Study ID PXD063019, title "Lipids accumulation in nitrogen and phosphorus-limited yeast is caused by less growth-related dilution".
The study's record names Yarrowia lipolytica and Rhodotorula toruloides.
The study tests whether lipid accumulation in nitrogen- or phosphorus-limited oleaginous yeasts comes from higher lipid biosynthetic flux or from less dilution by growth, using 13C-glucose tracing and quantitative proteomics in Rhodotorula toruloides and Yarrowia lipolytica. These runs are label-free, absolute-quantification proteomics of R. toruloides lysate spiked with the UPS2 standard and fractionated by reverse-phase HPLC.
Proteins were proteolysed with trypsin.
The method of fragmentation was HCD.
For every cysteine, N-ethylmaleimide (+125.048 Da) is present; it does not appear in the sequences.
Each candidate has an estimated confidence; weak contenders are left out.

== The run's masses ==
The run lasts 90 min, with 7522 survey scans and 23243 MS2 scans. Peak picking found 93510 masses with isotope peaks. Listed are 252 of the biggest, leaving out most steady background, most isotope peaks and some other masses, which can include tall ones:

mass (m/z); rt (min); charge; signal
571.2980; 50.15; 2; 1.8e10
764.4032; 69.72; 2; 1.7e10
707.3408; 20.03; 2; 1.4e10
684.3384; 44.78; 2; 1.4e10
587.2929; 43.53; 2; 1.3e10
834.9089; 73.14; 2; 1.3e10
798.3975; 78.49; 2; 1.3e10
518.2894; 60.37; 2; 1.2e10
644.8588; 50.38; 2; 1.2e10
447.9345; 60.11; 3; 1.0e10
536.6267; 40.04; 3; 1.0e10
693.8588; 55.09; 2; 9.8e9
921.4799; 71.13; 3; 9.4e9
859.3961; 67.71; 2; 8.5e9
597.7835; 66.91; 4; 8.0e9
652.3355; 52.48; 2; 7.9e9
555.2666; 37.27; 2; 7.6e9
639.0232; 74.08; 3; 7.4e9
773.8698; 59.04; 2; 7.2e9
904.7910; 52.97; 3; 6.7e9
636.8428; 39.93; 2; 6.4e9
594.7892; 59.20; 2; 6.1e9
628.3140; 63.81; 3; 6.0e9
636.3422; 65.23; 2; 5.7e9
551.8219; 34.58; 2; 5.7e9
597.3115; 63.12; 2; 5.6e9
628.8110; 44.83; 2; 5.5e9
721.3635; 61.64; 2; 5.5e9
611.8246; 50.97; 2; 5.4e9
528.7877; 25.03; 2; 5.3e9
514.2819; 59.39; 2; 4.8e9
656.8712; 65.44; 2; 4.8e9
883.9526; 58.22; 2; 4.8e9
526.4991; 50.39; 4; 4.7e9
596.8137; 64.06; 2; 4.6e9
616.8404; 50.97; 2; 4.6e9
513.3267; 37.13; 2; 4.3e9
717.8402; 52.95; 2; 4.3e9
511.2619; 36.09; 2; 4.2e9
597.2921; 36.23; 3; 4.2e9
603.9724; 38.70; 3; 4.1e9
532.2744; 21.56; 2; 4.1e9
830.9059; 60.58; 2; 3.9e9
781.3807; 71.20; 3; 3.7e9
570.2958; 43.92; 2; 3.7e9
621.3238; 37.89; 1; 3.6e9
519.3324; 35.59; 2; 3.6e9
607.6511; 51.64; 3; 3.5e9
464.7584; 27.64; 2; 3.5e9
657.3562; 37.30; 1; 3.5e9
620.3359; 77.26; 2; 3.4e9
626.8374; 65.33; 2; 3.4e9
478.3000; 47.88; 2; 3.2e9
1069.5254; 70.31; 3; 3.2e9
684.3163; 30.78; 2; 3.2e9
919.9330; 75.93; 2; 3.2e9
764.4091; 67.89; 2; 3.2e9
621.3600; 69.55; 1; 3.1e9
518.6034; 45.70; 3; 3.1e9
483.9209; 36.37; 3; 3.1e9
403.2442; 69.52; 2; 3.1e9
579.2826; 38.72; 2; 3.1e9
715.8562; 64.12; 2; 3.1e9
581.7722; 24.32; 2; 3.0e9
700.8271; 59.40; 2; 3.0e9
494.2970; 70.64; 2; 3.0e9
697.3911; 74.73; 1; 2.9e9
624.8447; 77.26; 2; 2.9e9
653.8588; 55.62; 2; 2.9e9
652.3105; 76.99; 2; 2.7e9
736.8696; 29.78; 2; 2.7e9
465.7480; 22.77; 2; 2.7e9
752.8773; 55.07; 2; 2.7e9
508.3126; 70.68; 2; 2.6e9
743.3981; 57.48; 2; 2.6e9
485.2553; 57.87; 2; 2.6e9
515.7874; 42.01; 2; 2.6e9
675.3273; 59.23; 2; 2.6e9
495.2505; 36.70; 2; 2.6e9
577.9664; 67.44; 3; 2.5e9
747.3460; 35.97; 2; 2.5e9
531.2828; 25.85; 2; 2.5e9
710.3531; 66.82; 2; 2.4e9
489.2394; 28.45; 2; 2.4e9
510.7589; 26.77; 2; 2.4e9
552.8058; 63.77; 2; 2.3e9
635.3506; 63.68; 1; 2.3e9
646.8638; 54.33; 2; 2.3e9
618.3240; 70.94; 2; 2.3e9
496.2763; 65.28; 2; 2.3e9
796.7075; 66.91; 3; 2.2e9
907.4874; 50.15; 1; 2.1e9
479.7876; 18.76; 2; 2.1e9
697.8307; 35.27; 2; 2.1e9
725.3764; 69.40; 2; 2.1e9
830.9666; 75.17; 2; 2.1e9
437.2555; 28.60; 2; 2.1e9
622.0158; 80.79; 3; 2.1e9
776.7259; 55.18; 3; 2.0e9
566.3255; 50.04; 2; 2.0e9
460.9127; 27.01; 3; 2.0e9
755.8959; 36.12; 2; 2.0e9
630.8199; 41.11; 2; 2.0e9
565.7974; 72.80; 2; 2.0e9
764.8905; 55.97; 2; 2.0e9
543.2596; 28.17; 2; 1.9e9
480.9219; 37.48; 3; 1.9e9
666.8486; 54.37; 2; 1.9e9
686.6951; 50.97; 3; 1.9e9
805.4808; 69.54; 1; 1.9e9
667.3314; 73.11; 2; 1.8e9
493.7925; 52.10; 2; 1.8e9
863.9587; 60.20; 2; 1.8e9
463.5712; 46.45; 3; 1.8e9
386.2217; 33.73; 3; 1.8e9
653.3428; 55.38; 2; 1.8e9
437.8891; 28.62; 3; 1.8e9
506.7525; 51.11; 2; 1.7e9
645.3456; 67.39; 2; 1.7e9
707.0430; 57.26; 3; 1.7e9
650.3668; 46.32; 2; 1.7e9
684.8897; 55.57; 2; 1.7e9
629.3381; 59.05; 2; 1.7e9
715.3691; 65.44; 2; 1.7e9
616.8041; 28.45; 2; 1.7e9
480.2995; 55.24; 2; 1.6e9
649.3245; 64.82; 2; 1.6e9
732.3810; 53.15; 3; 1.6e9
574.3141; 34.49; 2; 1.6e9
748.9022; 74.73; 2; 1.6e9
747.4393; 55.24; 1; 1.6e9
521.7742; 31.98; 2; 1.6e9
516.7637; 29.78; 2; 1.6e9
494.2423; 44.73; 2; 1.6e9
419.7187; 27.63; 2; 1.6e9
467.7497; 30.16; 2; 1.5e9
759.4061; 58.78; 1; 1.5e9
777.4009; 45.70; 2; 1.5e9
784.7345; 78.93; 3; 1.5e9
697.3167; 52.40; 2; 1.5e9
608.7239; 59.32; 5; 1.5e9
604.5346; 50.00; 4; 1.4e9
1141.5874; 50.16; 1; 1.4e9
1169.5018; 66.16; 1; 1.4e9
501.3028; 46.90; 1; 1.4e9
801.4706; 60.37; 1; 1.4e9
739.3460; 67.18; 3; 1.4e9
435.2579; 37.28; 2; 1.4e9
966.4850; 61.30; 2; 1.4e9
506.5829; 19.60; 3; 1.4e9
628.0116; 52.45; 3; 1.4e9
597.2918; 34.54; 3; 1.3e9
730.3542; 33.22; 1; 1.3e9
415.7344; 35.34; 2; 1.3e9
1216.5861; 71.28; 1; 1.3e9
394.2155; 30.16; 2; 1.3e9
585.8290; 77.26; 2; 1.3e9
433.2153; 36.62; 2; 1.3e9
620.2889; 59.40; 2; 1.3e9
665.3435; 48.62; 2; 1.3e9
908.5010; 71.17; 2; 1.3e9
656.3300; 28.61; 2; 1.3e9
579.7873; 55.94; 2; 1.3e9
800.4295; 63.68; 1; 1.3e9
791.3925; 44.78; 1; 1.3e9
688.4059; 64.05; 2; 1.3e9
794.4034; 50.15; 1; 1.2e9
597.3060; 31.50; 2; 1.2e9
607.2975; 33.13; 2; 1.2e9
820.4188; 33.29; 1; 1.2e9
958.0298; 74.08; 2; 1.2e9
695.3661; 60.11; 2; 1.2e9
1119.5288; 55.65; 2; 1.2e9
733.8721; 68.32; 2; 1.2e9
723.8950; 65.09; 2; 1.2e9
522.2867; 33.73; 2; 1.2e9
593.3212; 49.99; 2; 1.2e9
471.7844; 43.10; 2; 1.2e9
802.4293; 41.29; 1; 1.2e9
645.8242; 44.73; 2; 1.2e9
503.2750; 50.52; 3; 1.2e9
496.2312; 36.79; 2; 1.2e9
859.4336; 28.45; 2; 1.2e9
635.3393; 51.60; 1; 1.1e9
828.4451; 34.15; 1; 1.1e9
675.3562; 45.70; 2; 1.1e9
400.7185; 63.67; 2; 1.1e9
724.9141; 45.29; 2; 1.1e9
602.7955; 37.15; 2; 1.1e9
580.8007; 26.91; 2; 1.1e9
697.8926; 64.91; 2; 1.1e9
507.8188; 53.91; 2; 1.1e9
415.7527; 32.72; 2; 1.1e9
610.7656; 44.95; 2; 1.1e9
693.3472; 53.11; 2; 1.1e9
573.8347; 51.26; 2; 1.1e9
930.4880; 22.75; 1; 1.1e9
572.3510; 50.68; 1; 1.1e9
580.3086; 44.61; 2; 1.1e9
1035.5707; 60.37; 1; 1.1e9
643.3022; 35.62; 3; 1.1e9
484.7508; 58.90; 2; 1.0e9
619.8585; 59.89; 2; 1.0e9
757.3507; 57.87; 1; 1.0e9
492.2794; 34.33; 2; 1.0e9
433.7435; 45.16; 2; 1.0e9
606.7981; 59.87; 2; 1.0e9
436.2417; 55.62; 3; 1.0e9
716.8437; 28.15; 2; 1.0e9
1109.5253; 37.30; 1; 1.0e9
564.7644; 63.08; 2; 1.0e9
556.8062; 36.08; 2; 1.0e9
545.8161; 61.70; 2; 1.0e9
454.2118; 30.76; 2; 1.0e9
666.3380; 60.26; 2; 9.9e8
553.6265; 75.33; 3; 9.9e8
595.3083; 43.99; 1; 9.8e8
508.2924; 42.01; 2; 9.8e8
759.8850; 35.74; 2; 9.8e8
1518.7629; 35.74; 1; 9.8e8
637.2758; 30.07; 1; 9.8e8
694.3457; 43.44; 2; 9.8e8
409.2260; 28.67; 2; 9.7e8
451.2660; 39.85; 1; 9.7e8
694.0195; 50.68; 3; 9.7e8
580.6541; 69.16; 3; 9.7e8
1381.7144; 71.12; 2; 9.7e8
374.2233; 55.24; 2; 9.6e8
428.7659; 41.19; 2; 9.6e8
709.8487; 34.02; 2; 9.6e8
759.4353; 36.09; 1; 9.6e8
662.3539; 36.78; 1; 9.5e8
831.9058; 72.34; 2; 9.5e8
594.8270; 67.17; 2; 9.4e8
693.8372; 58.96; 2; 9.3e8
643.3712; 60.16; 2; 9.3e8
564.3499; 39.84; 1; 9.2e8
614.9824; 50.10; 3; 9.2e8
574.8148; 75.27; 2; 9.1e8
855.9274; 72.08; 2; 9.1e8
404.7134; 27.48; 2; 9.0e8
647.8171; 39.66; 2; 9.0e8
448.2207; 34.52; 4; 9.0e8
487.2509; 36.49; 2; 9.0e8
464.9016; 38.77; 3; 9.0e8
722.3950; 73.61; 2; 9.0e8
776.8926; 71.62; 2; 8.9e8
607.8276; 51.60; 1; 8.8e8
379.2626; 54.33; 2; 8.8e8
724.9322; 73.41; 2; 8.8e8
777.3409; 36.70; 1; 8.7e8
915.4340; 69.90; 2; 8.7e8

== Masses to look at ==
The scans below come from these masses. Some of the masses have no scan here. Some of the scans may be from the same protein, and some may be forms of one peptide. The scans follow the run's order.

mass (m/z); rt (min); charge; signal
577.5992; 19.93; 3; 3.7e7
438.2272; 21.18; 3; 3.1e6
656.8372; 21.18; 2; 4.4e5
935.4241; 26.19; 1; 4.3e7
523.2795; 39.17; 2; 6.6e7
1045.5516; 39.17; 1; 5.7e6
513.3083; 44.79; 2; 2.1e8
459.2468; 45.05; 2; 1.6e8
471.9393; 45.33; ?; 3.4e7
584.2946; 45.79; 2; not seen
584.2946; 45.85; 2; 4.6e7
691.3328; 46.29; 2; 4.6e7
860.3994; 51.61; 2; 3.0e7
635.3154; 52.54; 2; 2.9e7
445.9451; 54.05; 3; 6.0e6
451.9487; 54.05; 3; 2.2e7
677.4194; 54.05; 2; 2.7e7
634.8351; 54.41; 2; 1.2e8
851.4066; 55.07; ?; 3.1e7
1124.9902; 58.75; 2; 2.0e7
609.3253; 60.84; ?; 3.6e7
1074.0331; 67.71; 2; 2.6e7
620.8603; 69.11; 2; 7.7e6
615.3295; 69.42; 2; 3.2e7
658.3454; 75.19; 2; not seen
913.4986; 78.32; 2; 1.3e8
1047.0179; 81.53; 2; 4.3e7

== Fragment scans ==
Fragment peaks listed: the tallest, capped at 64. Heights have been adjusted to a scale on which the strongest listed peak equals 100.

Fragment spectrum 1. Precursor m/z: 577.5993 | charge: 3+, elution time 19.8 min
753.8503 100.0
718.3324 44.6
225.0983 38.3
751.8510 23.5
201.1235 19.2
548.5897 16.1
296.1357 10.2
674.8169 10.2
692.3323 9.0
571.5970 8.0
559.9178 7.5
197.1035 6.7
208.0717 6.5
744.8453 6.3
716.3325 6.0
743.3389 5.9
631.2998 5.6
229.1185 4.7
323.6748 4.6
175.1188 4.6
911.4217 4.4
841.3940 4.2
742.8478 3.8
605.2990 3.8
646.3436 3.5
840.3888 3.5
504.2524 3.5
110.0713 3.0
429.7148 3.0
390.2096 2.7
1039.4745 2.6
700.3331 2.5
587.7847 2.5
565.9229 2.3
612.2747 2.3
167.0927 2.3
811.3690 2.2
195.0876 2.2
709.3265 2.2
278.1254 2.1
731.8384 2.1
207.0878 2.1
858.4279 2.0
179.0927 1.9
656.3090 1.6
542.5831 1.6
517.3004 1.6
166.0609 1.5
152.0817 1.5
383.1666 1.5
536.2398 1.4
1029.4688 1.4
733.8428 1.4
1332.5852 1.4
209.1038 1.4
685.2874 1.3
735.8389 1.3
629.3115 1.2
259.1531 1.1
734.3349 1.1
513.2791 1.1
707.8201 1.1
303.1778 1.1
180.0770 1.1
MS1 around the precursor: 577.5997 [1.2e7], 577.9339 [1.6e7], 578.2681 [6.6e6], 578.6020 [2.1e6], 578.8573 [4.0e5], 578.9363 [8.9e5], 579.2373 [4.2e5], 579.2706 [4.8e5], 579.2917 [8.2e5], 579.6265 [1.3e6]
Fragment ions:
- 175.1188: y1
- 517.3004: y3
- 259.1531: y3^2
- 646.3436: y4
- 323.6748: y4^2
- 858.4279: y6
- 429.7148: y6^2
- 587.7847: y10^2
- 631.2998: y11^2
- 674.8169: y12^2
- 718.3324: y13^2
- 753.8503: y14^2
- 548.5897: y15^3
- 225.0983: b2
- 296.1357: b3
- 383.1666: b4
- 685.2874: b8
- 629.3115: y4-NH3
- 841.3940: y6-NH3
- 1029.4688: y8-NH3
- 709.3265: y13-H2O^2
- 744.8453: y14-H2O^2
- 207.0878: b2-H2O
- 278.1254: b3-H2O
- 197.1035: a2
- 571.5970: p-H2O^3
- 209.1038: int HA
- 110.0713: H immonium
Sequences that fit:
1. SHASSSGASTPDEWRR [0.99]
Probable co-eluting peptide: DLAGRPDDAQSTNSAGR/3 at m/z 577.61, with b2 229.1185, y3 303.1778, y4 390.2096, y5 504.2524, b5 513.2791, y6 605.2990, y7 692.3323, b8 840.3888, b9 911.4217, b10 1039.4745

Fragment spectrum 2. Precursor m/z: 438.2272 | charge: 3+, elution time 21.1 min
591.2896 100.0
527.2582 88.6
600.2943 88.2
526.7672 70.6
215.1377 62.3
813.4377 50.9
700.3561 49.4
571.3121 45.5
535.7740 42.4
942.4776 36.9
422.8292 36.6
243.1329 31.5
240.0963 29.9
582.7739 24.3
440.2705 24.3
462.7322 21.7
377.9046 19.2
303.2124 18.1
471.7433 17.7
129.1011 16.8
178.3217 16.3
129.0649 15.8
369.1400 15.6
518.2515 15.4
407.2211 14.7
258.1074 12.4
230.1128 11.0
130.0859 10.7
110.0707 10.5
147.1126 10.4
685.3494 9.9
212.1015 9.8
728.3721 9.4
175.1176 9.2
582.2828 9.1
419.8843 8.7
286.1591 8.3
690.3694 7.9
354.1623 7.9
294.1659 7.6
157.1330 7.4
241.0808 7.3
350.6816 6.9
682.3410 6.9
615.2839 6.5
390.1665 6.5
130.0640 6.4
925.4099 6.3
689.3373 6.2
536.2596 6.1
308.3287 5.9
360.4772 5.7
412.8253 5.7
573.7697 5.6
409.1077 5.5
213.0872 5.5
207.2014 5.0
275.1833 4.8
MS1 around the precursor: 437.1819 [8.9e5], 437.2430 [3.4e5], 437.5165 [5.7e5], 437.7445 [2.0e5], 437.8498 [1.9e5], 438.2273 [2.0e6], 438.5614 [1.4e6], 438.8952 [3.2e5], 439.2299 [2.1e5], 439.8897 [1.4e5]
Fragment ions:
- 147.1126: y1
- 303.2124: y2
- 440.2705: y3
- 571.3121: y4
- 286.1591: y4^2
- 700.3561: y5
- 350.6816: y5^2
- 813.4377: y6
- 407.2211: y6^2
- 942.4776: y7
- 471.7433: y7^2
- 535.7740: y8^2
- 600.2943: y9^2
- 243.1329: b2
- 129.1011: y1-H2O
- 130.0859: y1-NH3
- 682.3410: y5-H2O
- 462.7322: y7-H2O^2
- 526.7672: y8-H2O^2
- 527.2582: y8-NH3^2
- 591.2896: y9-H2O^2
- 354.1623: b3-NH3
- 215.1377: a2
- 230.1128: int EQ-CO
- 240.0963: int EQ-H2O
- 258.1074: int EQ
- 294.1659: int HR
- 110.0707: H immonium
Sequences that fit:
1. IEQELEMHRK [0.99]

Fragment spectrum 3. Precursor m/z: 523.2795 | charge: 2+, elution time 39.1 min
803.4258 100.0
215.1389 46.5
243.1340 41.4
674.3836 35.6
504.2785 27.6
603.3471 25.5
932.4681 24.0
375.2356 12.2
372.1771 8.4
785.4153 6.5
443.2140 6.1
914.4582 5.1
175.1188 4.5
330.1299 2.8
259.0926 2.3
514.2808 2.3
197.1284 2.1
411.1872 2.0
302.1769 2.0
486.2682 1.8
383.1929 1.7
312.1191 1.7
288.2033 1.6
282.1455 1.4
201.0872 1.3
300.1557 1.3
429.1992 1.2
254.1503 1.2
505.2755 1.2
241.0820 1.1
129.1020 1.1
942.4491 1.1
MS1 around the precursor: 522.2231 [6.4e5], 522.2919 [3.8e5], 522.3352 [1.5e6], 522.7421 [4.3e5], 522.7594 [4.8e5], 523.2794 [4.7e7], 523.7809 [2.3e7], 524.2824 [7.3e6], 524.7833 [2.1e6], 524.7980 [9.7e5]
Fragment ions:
- 175.1188: y1
- 288.2033: y2
- 375.2356: y3
- 504.2785: y4
- 603.3471: y5
- 302.1769: y5^2
- 674.3836: y6
- 803.4258: y7
- 932.4681: y8
- 243.1340: b2
- 372.1771: b3
- 443.2140: b4
- 486.2682: y4-H2O
- 785.4153: y7-H2O
- 914.4582: y8-H2O
- 215.1389: a2
- 201.0872: int EA
- 241.0820: int EE-H2O
- 259.0926: int EE
- 282.1455: int EAV-H2O
- 300.1557: int EAV
- 312.1191: int EEA-H2O
- 330.1299: int EEA
- 429.1992: int EEAV
Sequences that fit:
1. LEEAVESLR [0.99]

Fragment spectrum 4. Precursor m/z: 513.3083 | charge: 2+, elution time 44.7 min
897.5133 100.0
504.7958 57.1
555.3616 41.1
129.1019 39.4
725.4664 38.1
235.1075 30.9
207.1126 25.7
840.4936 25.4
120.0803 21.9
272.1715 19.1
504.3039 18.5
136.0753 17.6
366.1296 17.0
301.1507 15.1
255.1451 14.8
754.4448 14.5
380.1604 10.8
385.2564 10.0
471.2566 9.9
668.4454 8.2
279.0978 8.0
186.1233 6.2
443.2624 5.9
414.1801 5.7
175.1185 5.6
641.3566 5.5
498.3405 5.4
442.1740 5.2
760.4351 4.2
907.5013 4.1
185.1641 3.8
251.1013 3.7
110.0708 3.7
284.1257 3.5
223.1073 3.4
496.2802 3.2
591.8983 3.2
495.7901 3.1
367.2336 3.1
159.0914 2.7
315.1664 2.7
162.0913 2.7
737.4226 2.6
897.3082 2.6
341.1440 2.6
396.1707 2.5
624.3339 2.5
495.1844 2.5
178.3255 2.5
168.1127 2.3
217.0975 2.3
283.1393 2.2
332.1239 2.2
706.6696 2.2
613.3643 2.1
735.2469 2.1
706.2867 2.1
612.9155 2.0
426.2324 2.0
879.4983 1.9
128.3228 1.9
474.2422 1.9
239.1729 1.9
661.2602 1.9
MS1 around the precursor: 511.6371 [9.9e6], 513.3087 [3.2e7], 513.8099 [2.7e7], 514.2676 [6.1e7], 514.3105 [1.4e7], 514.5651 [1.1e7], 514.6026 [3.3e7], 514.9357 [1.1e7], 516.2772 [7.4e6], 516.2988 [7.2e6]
Fragment ions:
- 175.1185: y1
- 272.1715: y2
- 385.2564: y3
- 498.3405: y4
- 555.3616: y5
- 668.4454: y6
- 725.4664: y7
- 840.4936: y8
- 897.5133: y9
- 186.1233: b2
- 301.1507: b3
- 471.2566: b5
- 641.3566: b7
- 754.4448: b8
- 255.1451: y2-NH3
- 879.4983: y9-H2O
- 168.1127: b2-H2O
- 283.1393: b3-H2O
- 284.1257: b3-NH3
- 341.1440: b4-NH3
- 624.3339: b7-NH3
- 737.4226: b8-NH3
- 443.2624: a5
- 613.3643: a7
- 504.3039: p-H2O^2
- 504.7958: p-NH3^2
Sequences that fit:
1. KGDGLGLIPR [0.99]

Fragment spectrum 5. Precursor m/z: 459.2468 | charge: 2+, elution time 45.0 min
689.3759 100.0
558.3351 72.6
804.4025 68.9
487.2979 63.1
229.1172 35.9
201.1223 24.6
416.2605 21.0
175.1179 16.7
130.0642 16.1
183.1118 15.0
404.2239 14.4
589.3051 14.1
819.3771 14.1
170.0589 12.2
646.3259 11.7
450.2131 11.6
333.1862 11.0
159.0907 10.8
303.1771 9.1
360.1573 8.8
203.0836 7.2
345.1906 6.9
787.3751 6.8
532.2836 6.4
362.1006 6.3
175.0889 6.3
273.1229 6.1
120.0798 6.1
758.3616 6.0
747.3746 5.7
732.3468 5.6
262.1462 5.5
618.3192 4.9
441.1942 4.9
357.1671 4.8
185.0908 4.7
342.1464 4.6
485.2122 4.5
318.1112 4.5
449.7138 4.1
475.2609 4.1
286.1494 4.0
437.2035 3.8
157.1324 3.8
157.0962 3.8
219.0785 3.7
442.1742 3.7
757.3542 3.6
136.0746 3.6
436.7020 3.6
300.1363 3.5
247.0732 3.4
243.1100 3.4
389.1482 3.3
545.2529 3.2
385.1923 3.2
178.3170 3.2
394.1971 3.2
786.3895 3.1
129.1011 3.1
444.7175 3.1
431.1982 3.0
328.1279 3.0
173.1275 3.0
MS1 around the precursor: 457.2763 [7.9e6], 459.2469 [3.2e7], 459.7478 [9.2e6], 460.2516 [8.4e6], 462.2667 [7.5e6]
Fragment ions:
- 175.1179: y1
- 303.1771: y2
- 416.2605: y3
- 487.2979: y4
- 558.3351: y5
- 689.3759: y6
- 345.1906: y6^2
- 804.4025: y7
- 229.1172: b2
- 360.1573: b3
- 431.1982: b4
- 286.1494: y2-NH3
- 786.3895: y7-H2O
- 787.3751: y7-NH3
- 342.1464: b3-H2O
- 201.1223: a2
- 175.0889: int MA-CO
- 203.0836: int MA
- 219.0785: int DM-CO
- 247.0732: int DM
- 318.1112: int DMA
- 389.1482: int DMAA
Sequences that fit:
1. LDMAALQR [0.99]

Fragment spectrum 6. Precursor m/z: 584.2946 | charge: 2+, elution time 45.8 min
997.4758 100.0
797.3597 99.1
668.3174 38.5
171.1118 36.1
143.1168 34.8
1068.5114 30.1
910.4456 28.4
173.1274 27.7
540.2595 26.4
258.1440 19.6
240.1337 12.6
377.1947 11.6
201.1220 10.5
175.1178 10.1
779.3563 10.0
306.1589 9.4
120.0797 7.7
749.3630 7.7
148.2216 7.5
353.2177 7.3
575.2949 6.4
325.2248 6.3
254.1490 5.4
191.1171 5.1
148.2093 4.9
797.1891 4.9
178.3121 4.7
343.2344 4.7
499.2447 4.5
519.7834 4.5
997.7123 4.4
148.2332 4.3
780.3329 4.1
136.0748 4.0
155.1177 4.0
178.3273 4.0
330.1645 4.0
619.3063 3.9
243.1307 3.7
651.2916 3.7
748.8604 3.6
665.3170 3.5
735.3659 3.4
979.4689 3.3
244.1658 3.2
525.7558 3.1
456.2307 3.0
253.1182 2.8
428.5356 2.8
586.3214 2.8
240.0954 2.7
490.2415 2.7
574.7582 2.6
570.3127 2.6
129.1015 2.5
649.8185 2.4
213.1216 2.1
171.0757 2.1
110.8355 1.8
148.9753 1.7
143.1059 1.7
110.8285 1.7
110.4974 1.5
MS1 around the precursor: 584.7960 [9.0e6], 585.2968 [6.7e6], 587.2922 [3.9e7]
Fragment ions:
- 175.1178: y1
- 306.1589: y2
- 377.1947: y3
- 540.2595: y4
- 668.3174: y5
- 797.3597: y6
- 910.4456: y7
- 997.4758: y8
- 499.2447: y8^2
- 1068.5114: y9
- 171.1118: b2
- 258.1440: b3
- 651.2916: y5-NH3
- 779.3563: y6-H2O
- 780.3329: y6-NH3
- 979.4689: y8-H2O
- 490.2415: y8-H2O^2
- 525.7558: y9-H2O^2
- 240.1337: b3-H2O
- 353.2177: b4-H2O
- 143.1168: a2
- 173.1274: int SI-CO
- 201.1220: int SI
- 330.1645: int SIE
- 136.0748: Y immonium
Sequences that fit:
1. VASIEQYAMR [0.99]

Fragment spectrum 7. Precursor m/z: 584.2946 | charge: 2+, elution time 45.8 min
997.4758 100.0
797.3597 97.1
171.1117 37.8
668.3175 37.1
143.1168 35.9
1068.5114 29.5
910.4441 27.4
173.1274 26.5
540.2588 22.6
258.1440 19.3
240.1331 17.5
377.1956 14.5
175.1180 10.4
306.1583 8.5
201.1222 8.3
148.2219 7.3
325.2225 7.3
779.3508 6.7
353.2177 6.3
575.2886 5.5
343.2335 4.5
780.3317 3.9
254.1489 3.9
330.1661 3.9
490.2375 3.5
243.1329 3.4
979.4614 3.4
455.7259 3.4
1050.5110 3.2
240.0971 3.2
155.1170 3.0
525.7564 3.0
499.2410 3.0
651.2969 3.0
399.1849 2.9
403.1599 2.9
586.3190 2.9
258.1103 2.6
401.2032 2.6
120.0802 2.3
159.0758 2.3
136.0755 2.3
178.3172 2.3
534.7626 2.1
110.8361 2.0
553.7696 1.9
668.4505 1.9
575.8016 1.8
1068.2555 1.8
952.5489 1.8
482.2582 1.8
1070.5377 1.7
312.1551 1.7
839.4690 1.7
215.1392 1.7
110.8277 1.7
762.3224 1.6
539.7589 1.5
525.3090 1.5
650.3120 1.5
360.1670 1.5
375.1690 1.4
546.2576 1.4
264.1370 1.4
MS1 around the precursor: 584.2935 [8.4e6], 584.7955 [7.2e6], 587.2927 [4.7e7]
Same precursor as scan 6 and at about the same time. The peaks in common include scan 6's y3, y4, y5, y6, y7, y8, y8^2 and y9.
Fragment ions:
- 175.1180: y1
- 306.1583: y2
- 377.1956: y3
- 540.2588: y4
- 668.3175: y5
- 797.3597: y6
- 399.1849: y6^2
- 910.4441: y7
- 455.7259: y7^2
- 997.4758: y8
- 499.2410: y8^2
- 1068.5114: y9
- 534.7626: y9^2
- 171.1117: b2
- 258.1440: b3
- 360.1670: y3-NH3
- 651.2969: y5-NH3
- 779.3508: y6-H2O
- 780.3317: y6-NH3
- 979.4614: y8-H2O
- 490.2375: y8-H2O^2
- 1050.5110: y9-H2O
- 525.7564: y9-H2O^2
- 240.1331: b3-H2O
- 353.2177: b4-H2O
- 482.2582: b5-H2O
- 143.1168: a2
- 575.2886: p-H2O^2
- 159.0758: int AS
- 173.1274: int SI-CO
- 201.1222: int SI
- 215.1392: int IE-CO
- 240.0971: int EQ-H2O
- 243.1329: int IE
- 258.1103: int EQ
- 312.1551: int SIE-H2O
- 330.1661: int SIE
- 401.2032: int ASIE
- 136.0755: Y immonium
Sequences that fit:
1. VASIEQYAMR [0.99]

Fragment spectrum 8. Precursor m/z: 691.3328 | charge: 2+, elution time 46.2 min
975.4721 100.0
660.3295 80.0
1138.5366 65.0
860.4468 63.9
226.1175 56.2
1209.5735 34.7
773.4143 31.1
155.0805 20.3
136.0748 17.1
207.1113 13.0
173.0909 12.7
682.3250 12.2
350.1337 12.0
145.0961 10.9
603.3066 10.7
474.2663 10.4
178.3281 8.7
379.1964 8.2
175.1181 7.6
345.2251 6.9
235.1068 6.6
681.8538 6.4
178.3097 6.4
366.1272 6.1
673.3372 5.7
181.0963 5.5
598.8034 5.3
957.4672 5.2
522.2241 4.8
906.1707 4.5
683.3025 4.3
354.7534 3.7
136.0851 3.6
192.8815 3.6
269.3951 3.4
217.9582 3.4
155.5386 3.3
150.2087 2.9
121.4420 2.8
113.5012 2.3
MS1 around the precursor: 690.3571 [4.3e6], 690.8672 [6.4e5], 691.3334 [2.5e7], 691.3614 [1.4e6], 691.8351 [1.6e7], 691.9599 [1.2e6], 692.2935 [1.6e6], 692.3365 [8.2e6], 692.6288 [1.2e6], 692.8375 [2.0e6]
Fragment ions:
- 175.1181: y1
- 345.2251: y3
- 474.2663: y4
- 603.3066: y5
- 660.3295: y6
- 773.4143: y7
- 860.4468: y8
- 975.4721: y9
- 1138.5366: y10
- 1209.5735: y11
- 173.0909: b2
- 522.2241: b5
- 957.4672: y9-H2O
- 155.0805: b2-H2O
- 226.1175: b3-H2O
- 145.0961: a2
- 682.3250: p-H2O^2
- 207.1113: int AY-CO
- 235.1068: int AY
- 350.1337: int AYD
- 366.1272: int YDS
- 136.0748: Y immonium
Sequences that fit:
1. ATAYDSLGEEGLR [0.99]

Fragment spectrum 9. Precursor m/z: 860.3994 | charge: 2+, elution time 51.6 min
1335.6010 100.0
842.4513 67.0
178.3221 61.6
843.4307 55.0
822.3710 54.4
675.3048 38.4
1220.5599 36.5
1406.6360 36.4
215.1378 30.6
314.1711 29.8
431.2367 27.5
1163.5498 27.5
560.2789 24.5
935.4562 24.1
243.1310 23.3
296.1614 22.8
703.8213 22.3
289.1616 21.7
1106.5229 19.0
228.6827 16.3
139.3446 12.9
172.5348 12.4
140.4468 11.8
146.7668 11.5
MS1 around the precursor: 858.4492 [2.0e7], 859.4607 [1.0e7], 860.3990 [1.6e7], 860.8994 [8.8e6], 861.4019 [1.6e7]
Fragment ions:
- 431.2367: y3
- 560.2789: y4
- 675.3048: y5
- 822.3710: y6
- 935.4562: y7
- 1106.5229: y9
- 1163.5498: y10
- 1220.5599: y11
- 1335.6010: y12
- 1406.6360: y13
- 703.8213: y13^2
- 243.1310: b2
- 314.1711: b3
- 296.1614: b3-H2O
- 215.1378: a2
Sequences that fit:
1. ELAAN(deam)GGGNLFDEQQR [0.90]

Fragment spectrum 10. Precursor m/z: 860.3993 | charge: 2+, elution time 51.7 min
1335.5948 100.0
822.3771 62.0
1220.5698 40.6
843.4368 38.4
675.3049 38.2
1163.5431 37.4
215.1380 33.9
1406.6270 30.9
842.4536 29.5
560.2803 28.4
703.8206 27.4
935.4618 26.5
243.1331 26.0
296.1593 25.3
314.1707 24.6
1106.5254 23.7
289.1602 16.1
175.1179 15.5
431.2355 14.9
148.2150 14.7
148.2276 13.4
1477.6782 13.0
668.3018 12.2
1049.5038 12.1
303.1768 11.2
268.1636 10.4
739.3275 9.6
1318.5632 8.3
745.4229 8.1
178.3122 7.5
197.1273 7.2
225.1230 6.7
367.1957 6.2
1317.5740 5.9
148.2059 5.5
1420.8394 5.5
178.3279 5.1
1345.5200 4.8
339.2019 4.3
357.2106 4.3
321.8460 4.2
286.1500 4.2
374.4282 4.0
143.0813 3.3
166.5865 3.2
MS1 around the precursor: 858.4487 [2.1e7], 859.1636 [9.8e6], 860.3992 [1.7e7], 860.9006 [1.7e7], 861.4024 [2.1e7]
Same precursor as scan 9 and at about the same time. The peaks in common include that scan's y6, y7, y9, y10, y11, y12, y13 and y13^2.
Fragment ions:
- 175.1179: y1
- 303.1768: y2
- 431.2355: y3
- 560.2803: y4
- 675.3049: y5
- 822.3771: y6
- 935.4618: y7
- 1049.5038: y8
- 1106.5254: y9
- 1163.5431: y10
- 1220.5698: y11
- 1335.5948: y12
- 668.3018: y12^2
- 1406.6270: y13
- 703.8206: y13^2
- 1477.6782: y14
- 739.3275: y14^2
- 243.1331: b2
- 314.1707: b3
- 286.1500: y2-NH3
- 1317.5740: y12-H2O
- 1318.5632: y12-NH3
- 225.1230: b2-H2O
- 296.1593: b3-H2O
- 367.1957: b4-H2O
- 215.1380: a2
- 143.0813: int AA
Sequences that fit:
1. ELAAN(deam)GGGNLFDEQQR [0.99]

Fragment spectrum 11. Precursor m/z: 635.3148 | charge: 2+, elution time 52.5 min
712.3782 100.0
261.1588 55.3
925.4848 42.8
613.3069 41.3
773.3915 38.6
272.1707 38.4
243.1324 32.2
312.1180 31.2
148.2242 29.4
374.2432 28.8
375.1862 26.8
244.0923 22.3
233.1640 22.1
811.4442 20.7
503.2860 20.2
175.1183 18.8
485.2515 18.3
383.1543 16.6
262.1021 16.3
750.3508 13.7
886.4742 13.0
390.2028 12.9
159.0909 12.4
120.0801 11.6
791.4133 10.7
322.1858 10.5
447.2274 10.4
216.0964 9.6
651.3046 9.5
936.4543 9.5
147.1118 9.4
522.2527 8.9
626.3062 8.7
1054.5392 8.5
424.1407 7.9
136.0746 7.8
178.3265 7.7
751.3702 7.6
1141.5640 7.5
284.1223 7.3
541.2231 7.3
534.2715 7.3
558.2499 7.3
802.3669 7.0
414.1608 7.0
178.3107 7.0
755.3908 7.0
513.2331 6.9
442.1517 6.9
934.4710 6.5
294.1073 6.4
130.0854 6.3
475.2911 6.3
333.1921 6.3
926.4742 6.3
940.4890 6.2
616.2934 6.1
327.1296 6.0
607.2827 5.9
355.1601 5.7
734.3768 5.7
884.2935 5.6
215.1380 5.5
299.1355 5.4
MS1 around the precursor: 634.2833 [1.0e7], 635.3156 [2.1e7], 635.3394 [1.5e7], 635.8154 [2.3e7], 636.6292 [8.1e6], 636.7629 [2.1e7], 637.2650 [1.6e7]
Fragment ions:
- 175.1183: y1
- 322.1858: y2
- 485.2515: y3
- 613.3069: y4
- 712.3782: y5
- 811.4442: y6
- 925.4848: y7
- 1054.5392: y8
- 1141.5640: y9
- 216.0964: b3
- 558.2499: b6
- 327.1296: b4-H2O
- 442.1517: b5-NH3
- 541.2231: b6-NH3
- 626.3062: p-H2O^2
- 120.0801: F immonium
- 136.0746: Y immonium
Sequences that fit:
1. AGSENVVQYFR [0.99]

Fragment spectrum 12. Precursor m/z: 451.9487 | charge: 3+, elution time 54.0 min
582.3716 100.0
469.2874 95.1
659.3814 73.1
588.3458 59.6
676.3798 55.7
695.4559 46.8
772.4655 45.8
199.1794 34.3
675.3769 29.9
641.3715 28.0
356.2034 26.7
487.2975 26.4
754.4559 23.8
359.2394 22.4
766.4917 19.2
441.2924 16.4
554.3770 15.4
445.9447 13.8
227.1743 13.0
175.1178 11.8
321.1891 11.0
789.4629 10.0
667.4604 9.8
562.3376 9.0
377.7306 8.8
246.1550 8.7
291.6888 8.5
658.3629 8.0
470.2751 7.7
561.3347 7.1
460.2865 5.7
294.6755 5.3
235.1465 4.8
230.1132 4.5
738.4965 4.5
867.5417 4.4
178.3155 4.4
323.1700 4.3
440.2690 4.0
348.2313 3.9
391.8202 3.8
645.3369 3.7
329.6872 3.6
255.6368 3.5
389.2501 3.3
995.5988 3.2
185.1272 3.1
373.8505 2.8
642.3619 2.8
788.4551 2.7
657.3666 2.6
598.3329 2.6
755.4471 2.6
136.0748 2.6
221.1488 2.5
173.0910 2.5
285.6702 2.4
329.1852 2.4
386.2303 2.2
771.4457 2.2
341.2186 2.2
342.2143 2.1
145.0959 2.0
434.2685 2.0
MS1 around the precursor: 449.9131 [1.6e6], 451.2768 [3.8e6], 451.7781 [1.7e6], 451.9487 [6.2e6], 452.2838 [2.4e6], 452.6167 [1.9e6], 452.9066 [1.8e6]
Fragment ions:
- 175.1178: y1
- 246.1550: y2
- 359.2394: y3
- 487.2975: y4
- 588.3458: y5
- 294.6755: y5^2
- 659.3814: y6
- 772.4655: y7
- 356.2034: b3
- 469.2874: b4
- 235.1465: b4^2
- 582.3716: b5
- 291.6888: b5^2
- 695.4559: b6
- 348.2313: b6^2
- 766.4917: b7
- 867.5417: b8
- 434.2685: b8^2
- 995.5988: b9
- 342.2143: y3-NH3
- 470.2751: y4-NH3
- 285.6702: y5-H2O^2
- 641.3715: y6-H2O
- 642.3619: y6-NH3
- 321.1891: y6-H2O^2
- 754.4559: y7-H2O
- 377.7306: y7-H2O^2
- 441.2924: a4
- 554.3770: a5
- 667.4604: a6
- 738.4965: a7
- 445.9447: p-H2O^3
- 145.0959: int AT-CO
- 173.0910: int AT
- 185.1272: int LA
- 199.1794: int LL-CO
- 227.1743: int LL
- 230.1132: int TQ
Sequences that fit:
1. RAQLLLATQLAR [0.99]

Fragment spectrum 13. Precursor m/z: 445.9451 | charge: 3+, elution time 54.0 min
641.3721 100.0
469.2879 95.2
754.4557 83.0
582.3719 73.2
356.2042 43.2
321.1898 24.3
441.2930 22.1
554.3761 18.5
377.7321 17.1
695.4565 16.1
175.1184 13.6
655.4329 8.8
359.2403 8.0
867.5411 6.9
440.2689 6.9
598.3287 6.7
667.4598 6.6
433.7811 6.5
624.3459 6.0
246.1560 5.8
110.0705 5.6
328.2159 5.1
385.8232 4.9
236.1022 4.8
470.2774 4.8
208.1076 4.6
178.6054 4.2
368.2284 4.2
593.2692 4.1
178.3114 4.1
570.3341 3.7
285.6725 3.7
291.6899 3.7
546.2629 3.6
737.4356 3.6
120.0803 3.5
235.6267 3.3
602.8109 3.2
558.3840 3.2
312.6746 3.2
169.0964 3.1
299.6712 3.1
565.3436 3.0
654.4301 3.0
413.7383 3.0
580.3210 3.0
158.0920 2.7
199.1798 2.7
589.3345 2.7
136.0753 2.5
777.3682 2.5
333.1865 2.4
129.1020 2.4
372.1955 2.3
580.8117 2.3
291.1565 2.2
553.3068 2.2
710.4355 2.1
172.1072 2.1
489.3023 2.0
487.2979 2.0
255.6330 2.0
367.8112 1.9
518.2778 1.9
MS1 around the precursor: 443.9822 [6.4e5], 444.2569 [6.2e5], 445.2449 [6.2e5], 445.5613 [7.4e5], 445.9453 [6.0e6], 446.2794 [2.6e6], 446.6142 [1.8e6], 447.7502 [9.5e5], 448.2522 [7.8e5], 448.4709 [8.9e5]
Relative to scan 12, the neutral mass is about 18.01 Da lighter. The peaks in common include scan 12's b4, b5, b5^2, b6, y1, y2, y3 and y4. Moved by the same mass, divided by the ion's charge: scan 12's y5 to 570.3341, y5^2 to 285.6725, y6 to 641.3721, y7 to 754.4557.
Fragment ions:
- 175.1184: y1
- 246.1560: y2
- 359.2403: y3
- 487.2979: y4
- 570.3341: y5
- 285.6725: y5^2
- 641.3721: y6
- 321.1898: y6^2
- 754.4557: y7
- 377.7321: y7^2
- 867.5411: y8
- 356.2042: b3
- 178.6054: b3^2
- 469.2879: b4
- 582.3719: b5
- 291.6899: b5^2
- 695.4565: b6
- 489.3023: b9^2
- 158.0920: y1-NH3
- 553.3068: y5-NH3
- 624.3459: y6-NH3
- 312.6746: y6-NH3^2
- 737.4356: y7-NH3
- 565.3436: b5-NH3
- 441.2930: a4
- 554.3761: a5
- 667.4598: a6
- 440.2689: p-NH3^3
Sequences that fit:
1. RAQLLLAT(-h2o)QLAR [0.90]

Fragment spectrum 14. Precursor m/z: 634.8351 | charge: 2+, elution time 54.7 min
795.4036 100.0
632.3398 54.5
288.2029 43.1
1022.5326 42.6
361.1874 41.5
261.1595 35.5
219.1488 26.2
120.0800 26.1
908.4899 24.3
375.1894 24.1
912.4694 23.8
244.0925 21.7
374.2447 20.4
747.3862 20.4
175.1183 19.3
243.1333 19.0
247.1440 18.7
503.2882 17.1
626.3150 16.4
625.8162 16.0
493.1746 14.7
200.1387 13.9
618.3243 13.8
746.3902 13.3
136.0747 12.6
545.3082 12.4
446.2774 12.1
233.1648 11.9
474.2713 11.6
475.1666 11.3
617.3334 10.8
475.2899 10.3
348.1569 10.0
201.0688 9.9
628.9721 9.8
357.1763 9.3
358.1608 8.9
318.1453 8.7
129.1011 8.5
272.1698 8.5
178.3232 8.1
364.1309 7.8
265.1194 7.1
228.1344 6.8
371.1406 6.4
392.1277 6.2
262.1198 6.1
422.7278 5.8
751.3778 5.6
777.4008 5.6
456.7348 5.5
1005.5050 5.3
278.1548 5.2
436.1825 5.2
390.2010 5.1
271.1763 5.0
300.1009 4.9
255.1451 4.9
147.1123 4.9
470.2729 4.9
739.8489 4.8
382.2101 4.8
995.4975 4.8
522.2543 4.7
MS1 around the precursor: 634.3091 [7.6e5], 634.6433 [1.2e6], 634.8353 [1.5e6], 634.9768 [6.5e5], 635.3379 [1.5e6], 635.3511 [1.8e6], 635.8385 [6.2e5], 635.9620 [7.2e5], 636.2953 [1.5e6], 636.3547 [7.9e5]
Fragment ions:
- 175.1183: y1
- 272.1698: y2
- 545.3082: y5
- 632.3398: y6
- 908.4899: y8
- 1022.5326: y9
- 247.1440: b2
- 361.1874: b3
- 474.2713: b4
- 795.4036: b7
- 255.1451: y2-NH3
- 1005.5050: y9-NH3
- 777.4008: b7-H2O
- 219.1488: a2
- 446.2774: a4
- 626.3150: p-NH3^2
- 200.1387: int NI-CO
- 228.1344: int NI
- 262.1198: int FN
- 120.0800: F immonium
- 136.0747: Y immonium
Sequences that fit:
1. VFNIYSATTPR [0.99]

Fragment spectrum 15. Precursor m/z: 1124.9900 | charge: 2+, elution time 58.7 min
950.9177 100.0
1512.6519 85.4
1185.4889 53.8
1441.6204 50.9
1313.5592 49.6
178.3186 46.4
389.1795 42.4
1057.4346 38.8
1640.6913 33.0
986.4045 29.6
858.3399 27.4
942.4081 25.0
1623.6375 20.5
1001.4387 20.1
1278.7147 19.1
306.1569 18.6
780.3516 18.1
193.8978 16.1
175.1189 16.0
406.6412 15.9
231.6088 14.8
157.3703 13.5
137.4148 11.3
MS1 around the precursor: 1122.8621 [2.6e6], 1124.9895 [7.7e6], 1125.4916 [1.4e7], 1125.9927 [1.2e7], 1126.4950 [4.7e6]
Fragment ions:
- 175.1189: y1
- 306.1569: y2
- 858.3399: y6
- 986.4045: y7
- 1057.4346: y8
- 1185.4889: y9
- 1313.5592: y10
- 1441.6204: y11
- 1512.6519: y12
- 1640.6913: y13
- 950.9177: y15^2
- 942.4081: y15-NH3^2
- 389.1795: int PYQ
Sequences that fit:
1. SFNPYQAQQQAQMEEYMR [0.99]

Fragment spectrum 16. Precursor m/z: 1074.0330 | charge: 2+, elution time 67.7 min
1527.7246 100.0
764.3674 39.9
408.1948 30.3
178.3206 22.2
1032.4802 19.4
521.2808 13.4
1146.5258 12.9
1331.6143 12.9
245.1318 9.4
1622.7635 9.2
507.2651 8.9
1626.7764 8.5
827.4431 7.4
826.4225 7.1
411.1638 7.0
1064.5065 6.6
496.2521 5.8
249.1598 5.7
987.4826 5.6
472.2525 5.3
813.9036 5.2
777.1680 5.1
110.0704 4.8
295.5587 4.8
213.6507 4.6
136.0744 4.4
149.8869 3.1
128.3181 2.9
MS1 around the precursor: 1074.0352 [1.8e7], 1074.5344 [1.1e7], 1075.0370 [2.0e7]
Fragment ions:
- 472.2525: y4
- 1032.4802: y10
- 1146.5258: y11
- 1331.6143: y13
- 1527.7246: y15
- 764.3674: y15^2
- 1626.7764: y16
- 813.9036: y16^2
- 245.1318: b2
- 408.1948: b3
- 521.2808: b4
- 496.2521: int PVGQN
- 507.2651: int MYIV
- 136.0744: Y immonium
Sequences that fit:
1. IMYIVPVGQNPSGSTMPAER [0.90]

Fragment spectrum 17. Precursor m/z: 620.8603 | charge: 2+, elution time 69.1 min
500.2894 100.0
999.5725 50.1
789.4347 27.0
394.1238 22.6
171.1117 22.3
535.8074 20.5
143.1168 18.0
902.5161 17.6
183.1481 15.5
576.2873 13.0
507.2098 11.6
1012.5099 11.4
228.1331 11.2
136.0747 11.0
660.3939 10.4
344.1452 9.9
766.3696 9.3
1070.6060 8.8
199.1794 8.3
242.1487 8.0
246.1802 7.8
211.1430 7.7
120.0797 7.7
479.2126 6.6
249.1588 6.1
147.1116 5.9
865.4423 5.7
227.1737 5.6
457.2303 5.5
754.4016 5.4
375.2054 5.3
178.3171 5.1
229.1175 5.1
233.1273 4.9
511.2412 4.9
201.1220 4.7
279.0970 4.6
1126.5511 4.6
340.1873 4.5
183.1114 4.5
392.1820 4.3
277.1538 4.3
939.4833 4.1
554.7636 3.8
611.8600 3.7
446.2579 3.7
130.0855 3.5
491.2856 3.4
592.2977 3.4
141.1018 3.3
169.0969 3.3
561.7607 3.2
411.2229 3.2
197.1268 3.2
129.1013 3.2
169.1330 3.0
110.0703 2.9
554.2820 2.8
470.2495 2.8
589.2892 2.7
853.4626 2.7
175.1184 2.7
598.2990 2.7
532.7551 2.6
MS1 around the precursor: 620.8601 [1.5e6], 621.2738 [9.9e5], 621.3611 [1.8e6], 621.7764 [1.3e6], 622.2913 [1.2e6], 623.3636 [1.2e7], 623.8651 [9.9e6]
Fragment ions:
- 147.1116: y1
- 246.1802: y2
- 446.2579: y4
- 660.3939: y6
- 789.4347: y7
- 902.5161: y8
- 999.5725: y9
- 500.2894: y9^2
- 1070.6060: y10
- 535.8074: y10^2
- 171.1117: b2
- 242.1487: b3
- 129.1013: y1-H2O
- 130.0855: y1-NH3
- 491.2856: y9-H2O^2
- 143.1168: a2
- 611.8600: p-H2O^2
- 141.1018: int AP-CO
- 169.0969: int AP
- 183.1481: int PI-CO
- 201.1220: int EV-CO
- 211.1430: int PI
- 229.1175: int EV
- 340.1873: int PIE
- 411.2229: int APIE
Sequences that fit:
1. GLAPIETLAEVK [0.99]

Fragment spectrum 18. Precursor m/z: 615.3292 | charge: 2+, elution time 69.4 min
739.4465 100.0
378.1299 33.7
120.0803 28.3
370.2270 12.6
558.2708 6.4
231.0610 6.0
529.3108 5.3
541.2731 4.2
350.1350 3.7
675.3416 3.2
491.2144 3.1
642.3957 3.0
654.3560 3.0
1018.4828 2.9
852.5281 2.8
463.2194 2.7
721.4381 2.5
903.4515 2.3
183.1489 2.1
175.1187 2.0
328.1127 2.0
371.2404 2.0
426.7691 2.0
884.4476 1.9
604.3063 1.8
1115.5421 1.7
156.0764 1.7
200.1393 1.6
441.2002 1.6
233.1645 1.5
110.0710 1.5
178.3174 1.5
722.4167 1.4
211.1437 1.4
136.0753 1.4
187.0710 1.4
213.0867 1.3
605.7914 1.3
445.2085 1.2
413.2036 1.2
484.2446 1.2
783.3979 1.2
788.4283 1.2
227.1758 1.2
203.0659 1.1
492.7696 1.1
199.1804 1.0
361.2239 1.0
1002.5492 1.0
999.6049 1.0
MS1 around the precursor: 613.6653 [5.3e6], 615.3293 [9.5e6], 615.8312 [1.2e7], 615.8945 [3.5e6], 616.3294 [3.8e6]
Fragment ions:
- 175.1187: y1
- 371.2404: y3
- 529.3108: y5
- 642.3957: y6
- 739.4465: y7
- 370.2270: y7^2
- 852.5281: y8
- 426.7691: y8^2
- 999.6049: y9
- 231.0610: b2
- 378.1299: b3
- 491.2144: b4
- 721.4381: y7-H2O
- 722.4167: y7-NH3
- 361.2239: y7-H2O^2
- 203.0659: a2
- 350.1350: a3
- 463.2194: a4
- 183.1489: int IP-CO
- 211.1437: int IP
- 120.0803: F immonium
Sequences that fit:
1. DDFIPLGTPVR [0.99]

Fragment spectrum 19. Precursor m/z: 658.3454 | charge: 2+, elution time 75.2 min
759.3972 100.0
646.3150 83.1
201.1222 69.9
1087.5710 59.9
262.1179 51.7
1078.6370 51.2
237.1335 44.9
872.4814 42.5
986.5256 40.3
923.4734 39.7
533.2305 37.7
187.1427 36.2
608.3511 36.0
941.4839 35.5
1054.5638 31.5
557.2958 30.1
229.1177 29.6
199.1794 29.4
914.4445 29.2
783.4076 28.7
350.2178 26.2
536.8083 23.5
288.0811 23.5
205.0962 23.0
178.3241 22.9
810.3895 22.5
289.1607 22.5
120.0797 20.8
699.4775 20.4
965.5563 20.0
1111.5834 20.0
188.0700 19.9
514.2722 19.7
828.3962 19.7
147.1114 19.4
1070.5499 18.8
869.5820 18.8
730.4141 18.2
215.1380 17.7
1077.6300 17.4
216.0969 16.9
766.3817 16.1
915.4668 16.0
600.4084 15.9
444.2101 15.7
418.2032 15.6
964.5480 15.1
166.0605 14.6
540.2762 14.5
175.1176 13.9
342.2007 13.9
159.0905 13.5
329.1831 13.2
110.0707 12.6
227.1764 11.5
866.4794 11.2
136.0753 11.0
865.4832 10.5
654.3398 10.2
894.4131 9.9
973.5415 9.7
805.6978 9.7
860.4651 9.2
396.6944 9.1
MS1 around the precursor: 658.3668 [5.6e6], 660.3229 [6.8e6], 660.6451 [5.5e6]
Fragment ions:
- 175.1176: y1
- 289.1607: y2
- 418.2032: y3
- 533.2305: y4
- 646.3150: y5
- 759.3972: y6
- 872.4814: y7
- 986.5256: y8
- 1087.5710: y9
- 229.1177: b2
- 444.2101: b4
- 557.2958: b5
- 1070.5499: y9-NH3
- 201.1222: a2
- 329.1831: int ITN
- 342.2007: int LLD
Sequences that fit:
1. DITNLLLDENR [0.99]

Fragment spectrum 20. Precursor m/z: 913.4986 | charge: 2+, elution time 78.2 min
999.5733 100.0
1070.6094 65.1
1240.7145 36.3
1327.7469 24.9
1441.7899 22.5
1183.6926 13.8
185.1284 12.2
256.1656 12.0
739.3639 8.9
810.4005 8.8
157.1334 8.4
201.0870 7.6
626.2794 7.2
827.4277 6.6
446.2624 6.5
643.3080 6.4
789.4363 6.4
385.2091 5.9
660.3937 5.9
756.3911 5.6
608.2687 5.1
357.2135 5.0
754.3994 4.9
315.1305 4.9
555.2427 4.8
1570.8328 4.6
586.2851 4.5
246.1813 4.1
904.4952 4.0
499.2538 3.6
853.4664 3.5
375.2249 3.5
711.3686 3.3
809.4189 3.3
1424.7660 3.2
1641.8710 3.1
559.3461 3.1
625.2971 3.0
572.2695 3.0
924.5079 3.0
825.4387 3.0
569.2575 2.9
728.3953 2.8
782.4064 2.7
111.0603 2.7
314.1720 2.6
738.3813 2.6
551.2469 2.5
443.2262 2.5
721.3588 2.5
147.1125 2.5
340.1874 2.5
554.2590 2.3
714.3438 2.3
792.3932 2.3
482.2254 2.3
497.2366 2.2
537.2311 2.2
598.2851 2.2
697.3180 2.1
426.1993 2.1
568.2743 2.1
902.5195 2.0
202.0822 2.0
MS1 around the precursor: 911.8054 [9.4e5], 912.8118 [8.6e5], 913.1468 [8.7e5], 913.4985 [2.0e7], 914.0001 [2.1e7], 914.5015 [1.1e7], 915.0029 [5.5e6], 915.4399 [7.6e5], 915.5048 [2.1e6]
Relative to scan 17, the neutral mass is about 585.28 Da heavier. The peaks in common include scan 17's y1, y2, y4, y6, y7, y8, y9 and y10. Shifted by that mass: scan 17's b2 to 756.3911 (b8 here), b3 to 827.4277 (b9 here).
Fragment ions:
- 147.1125: y1
- 246.1813: y2
- 375.2249: y3
- 446.2624: y4
- 559.3461: y5
- 660.3937: y6
- 789.4363: y7
- 902.5195: y8
- 999.5733: y9
- 1070.6094: y10
- 1183.6926: y11
- 1240.7145: y12
- 1327.7469: y13
- 1441.7899: y14
- 1570.8328: y15
- 1641.8710: y16
- 185.1284: b2
- 256.1656: b3
- 385.2091: b4
- 499.2538: b5
- 586.2851: b6
- 643.3080: b7
- 756.3911: b8
- 827.4277: b9
- 357.2135: y3-H2O
- 1424.7660: y14-NH3
- 482.2254: b5-NH3
- 568.2743: b6-H2O
- 569.2575: b6-NH3
- 625.2971: b7-H2O
- 626.2794: b7-NH3
- 738.3813: b8-H2O
- 739.3639: b8-NH3
- 809.4189: b9-H2O
- 810.4005: b9-NH3
- 157.1334: a2
- 728.3953: a8
- 904.4952: p-H2O^2
- 201.0870: int AE
- 202.0822: int NS
- 314.1720: int LAE
- 315.1305: int AEN
- 340.1874: int PIE
Sequences that fit:
1. ALAENSGLAPIETLAEVK [0.99]

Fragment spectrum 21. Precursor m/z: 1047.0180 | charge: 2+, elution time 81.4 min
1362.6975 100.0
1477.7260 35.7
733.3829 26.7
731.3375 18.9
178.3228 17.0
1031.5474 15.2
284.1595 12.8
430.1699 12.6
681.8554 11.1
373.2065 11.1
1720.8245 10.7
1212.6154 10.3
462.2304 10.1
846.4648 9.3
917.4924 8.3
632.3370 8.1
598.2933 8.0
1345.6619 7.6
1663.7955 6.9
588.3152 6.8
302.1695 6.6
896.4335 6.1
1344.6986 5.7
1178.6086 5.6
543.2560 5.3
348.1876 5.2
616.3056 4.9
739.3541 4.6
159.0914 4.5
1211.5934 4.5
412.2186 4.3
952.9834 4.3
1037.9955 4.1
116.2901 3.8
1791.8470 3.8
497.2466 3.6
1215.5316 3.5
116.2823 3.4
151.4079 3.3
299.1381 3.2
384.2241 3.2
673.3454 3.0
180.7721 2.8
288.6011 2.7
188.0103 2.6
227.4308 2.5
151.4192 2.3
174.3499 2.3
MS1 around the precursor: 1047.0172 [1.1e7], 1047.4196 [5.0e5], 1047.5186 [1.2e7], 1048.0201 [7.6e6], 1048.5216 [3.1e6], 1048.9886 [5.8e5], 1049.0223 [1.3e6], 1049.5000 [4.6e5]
Fragment ions:
- 348.1876: y4
- 462.2304: y5
- 632.3370: y7
- 733.3829: y8
- 846.4648: y9
- 917.4924: y10
- 1031.5474: y11
- 1178.6086: y12
- 1362.6975: y14
- 681.8554: y14^2
- 1477.7260: y15
- 739.3541: y15^2
- 1663.7955: y16
- 1720.8245: y17
- 1791.8470: y18
- 896.4335: y18^2
- 952.9834: y19^2
- 302.1695: b3
- 373.2065: b4
- 616.3056: b6
- 731.3375: b7
- 1344.6986: y14-H2O
- 1345.6619: y14-NH3
- 673.3454: y14-NH3^2
- 284.1595: b3-H2O
- 412.2186: b5-H2O
- 598.2933: b6-H2O
- 588.3152: a6
- 1037.9955: p-H2O^2
- 430.1699: int AGWD
- 159.0914: W immonium
Sequences that fit:
1. TSIAGWDPSFNAITGLNGSGK [0.99]

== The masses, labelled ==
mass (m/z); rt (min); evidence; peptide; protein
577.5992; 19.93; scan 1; SHASSSGASTPDEWRR; TFIID and SAGA subunit (A0A2T0AEN7)
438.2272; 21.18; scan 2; IEQELEMHRK; Structural maintenance of chromosomes protein (A0A0K3CJY7)
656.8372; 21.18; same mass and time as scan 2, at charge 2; IEQELEMHRK; Structural maintenance of chromosomes protein (A0A0K3CJY7)
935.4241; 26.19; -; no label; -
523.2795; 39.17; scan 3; LEEAVESLR; Structural maintenance of chromosomes protein (A0A0K3CJY7)
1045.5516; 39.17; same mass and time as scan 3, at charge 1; LEEAVESLR; Structural maintenance of chromosomes protein (A0A0K3CJY7)
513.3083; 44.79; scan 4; KGDGLGLIPR; TFIID and SAGA subunit (A0A2T0AEN7)
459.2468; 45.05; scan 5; LDMAALQR; TFIID and SAGA subunit (A0A2T0AEN7)
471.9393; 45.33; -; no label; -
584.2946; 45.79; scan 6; VASIEQYAMR; T-complex protein 1 subunit epsilon (A0A0K3CS15)
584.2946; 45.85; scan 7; VASIEQYAMR; T-complex protein 1 subunit epsilon (A0A0K3CS15)
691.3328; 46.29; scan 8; ATAYDSLGEEGLR; BY PROTMAP: gi|647395945|emb|CDR37871.1| RHTO0S03e00496g1_1 [Rhodosporidium toruloides] (A0A0K3CIN2)
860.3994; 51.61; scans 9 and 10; ELAAN(deam)GGGNLFDEQQR; ENTH domain-containing protein (A0A2T0AFR9)
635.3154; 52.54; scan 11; AGSENVVQYFR; ENTH domain-containing protein (A0A2T0AFR9)
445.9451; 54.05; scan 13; RAQLLLAT(-h2o)QLAR; T-complex protein 1 subunit epsilon (A0A0K3CS15)
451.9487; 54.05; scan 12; RAQLLLATQLAR; T-complex protein 1 subunit epsilon (A0A0K3CS15)
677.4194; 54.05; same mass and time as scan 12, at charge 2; RAQLLLATQLAR; T-complex protein 1 subunit epsilon (A0A0K3CS15)
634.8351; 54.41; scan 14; VFNIYSATTPR; BY PROTMAP: gi|647395945|emb|CDR37871.1| RHTO0S03e00496g1_1 [Rhodosporidium toruloides] (A0A0K3CIN2)
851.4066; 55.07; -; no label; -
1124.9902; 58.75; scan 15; SFNPYQAQQQAQMEEYMR; ENTH domain-containing protein (A0A2T0AFR9)
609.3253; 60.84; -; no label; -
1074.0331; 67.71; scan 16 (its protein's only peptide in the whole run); IMYIVPVGQNPSGSTMPAER; Pyridoxal phosphate-dependent transferase (A0A0K3CCW5) (rests on one peptide)
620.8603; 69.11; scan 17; GLAPIETLAEVK; T-complex protein 1 subunit epsilon (A0A0K3CS15)
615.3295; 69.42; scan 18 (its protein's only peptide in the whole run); DDFIPLGTPVR; Putative cytochrome P450 (A0A0K3CBG3) (rests on one peptide)
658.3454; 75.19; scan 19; DITNLLLDENR; ENTH domain-containing protein (A0A2T0AFR9)
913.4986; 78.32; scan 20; ALAENSGLAPIETLAEVK; T-complex protein 1 subunit epsilon (A0A0K3CS15)
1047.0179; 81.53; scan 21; TSIAGWDPSFNAITGLNGSGK; Structural maintenance of chromosomes protein (A0A0K3CJY7)

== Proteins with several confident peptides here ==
- Scans 1, 4 and 5: 3 peptides of TFIID and SAGA subunit (AAT19DRAFT_13475, A0A2T0AEN7). These scans cover residues 825-834, 1134-1149 and 1171-1178 of its 1967 residues.
- Scans 2, 3 and 21: 3 peptides of Structural maintenance of chromosomes protein (FGENESH: predicted gene_9.460, A0A0K3CJY7). These scans cover residues 18-38, 683-692 and 803-811 of its 1205 residues.
- Scans 6, 7, 12, 13, 17 and 20: 4 peptides of T-complex protein 1 subunit epsilon (FGENESH: predicted gene_17.4, A0A0K3CS15). These scans cover residues 443-452, 464-481 and 520-531 of its 548 residues.
- Scans 8 and 14: 2 peptides of BY PROTMAP: gi|647395945|emb|CDR37871.1| RHTO0S03e00496g1_1 [Rhodosporidium toruloides] (FGENESH: predicted gene_8.51, A0A0K3CIN2). These scans cover residues 128-138 and 154-166 of its 681 residues.
- Scans 9, 10, 11, 15 and 19: 4 peptides of ENTH domain-containing protein (AAT19DRAFT_12270, A0A2T0AFR9). These scans cover residues 93-103, 135-145, 232-247 and 270-287 of its 516 residues.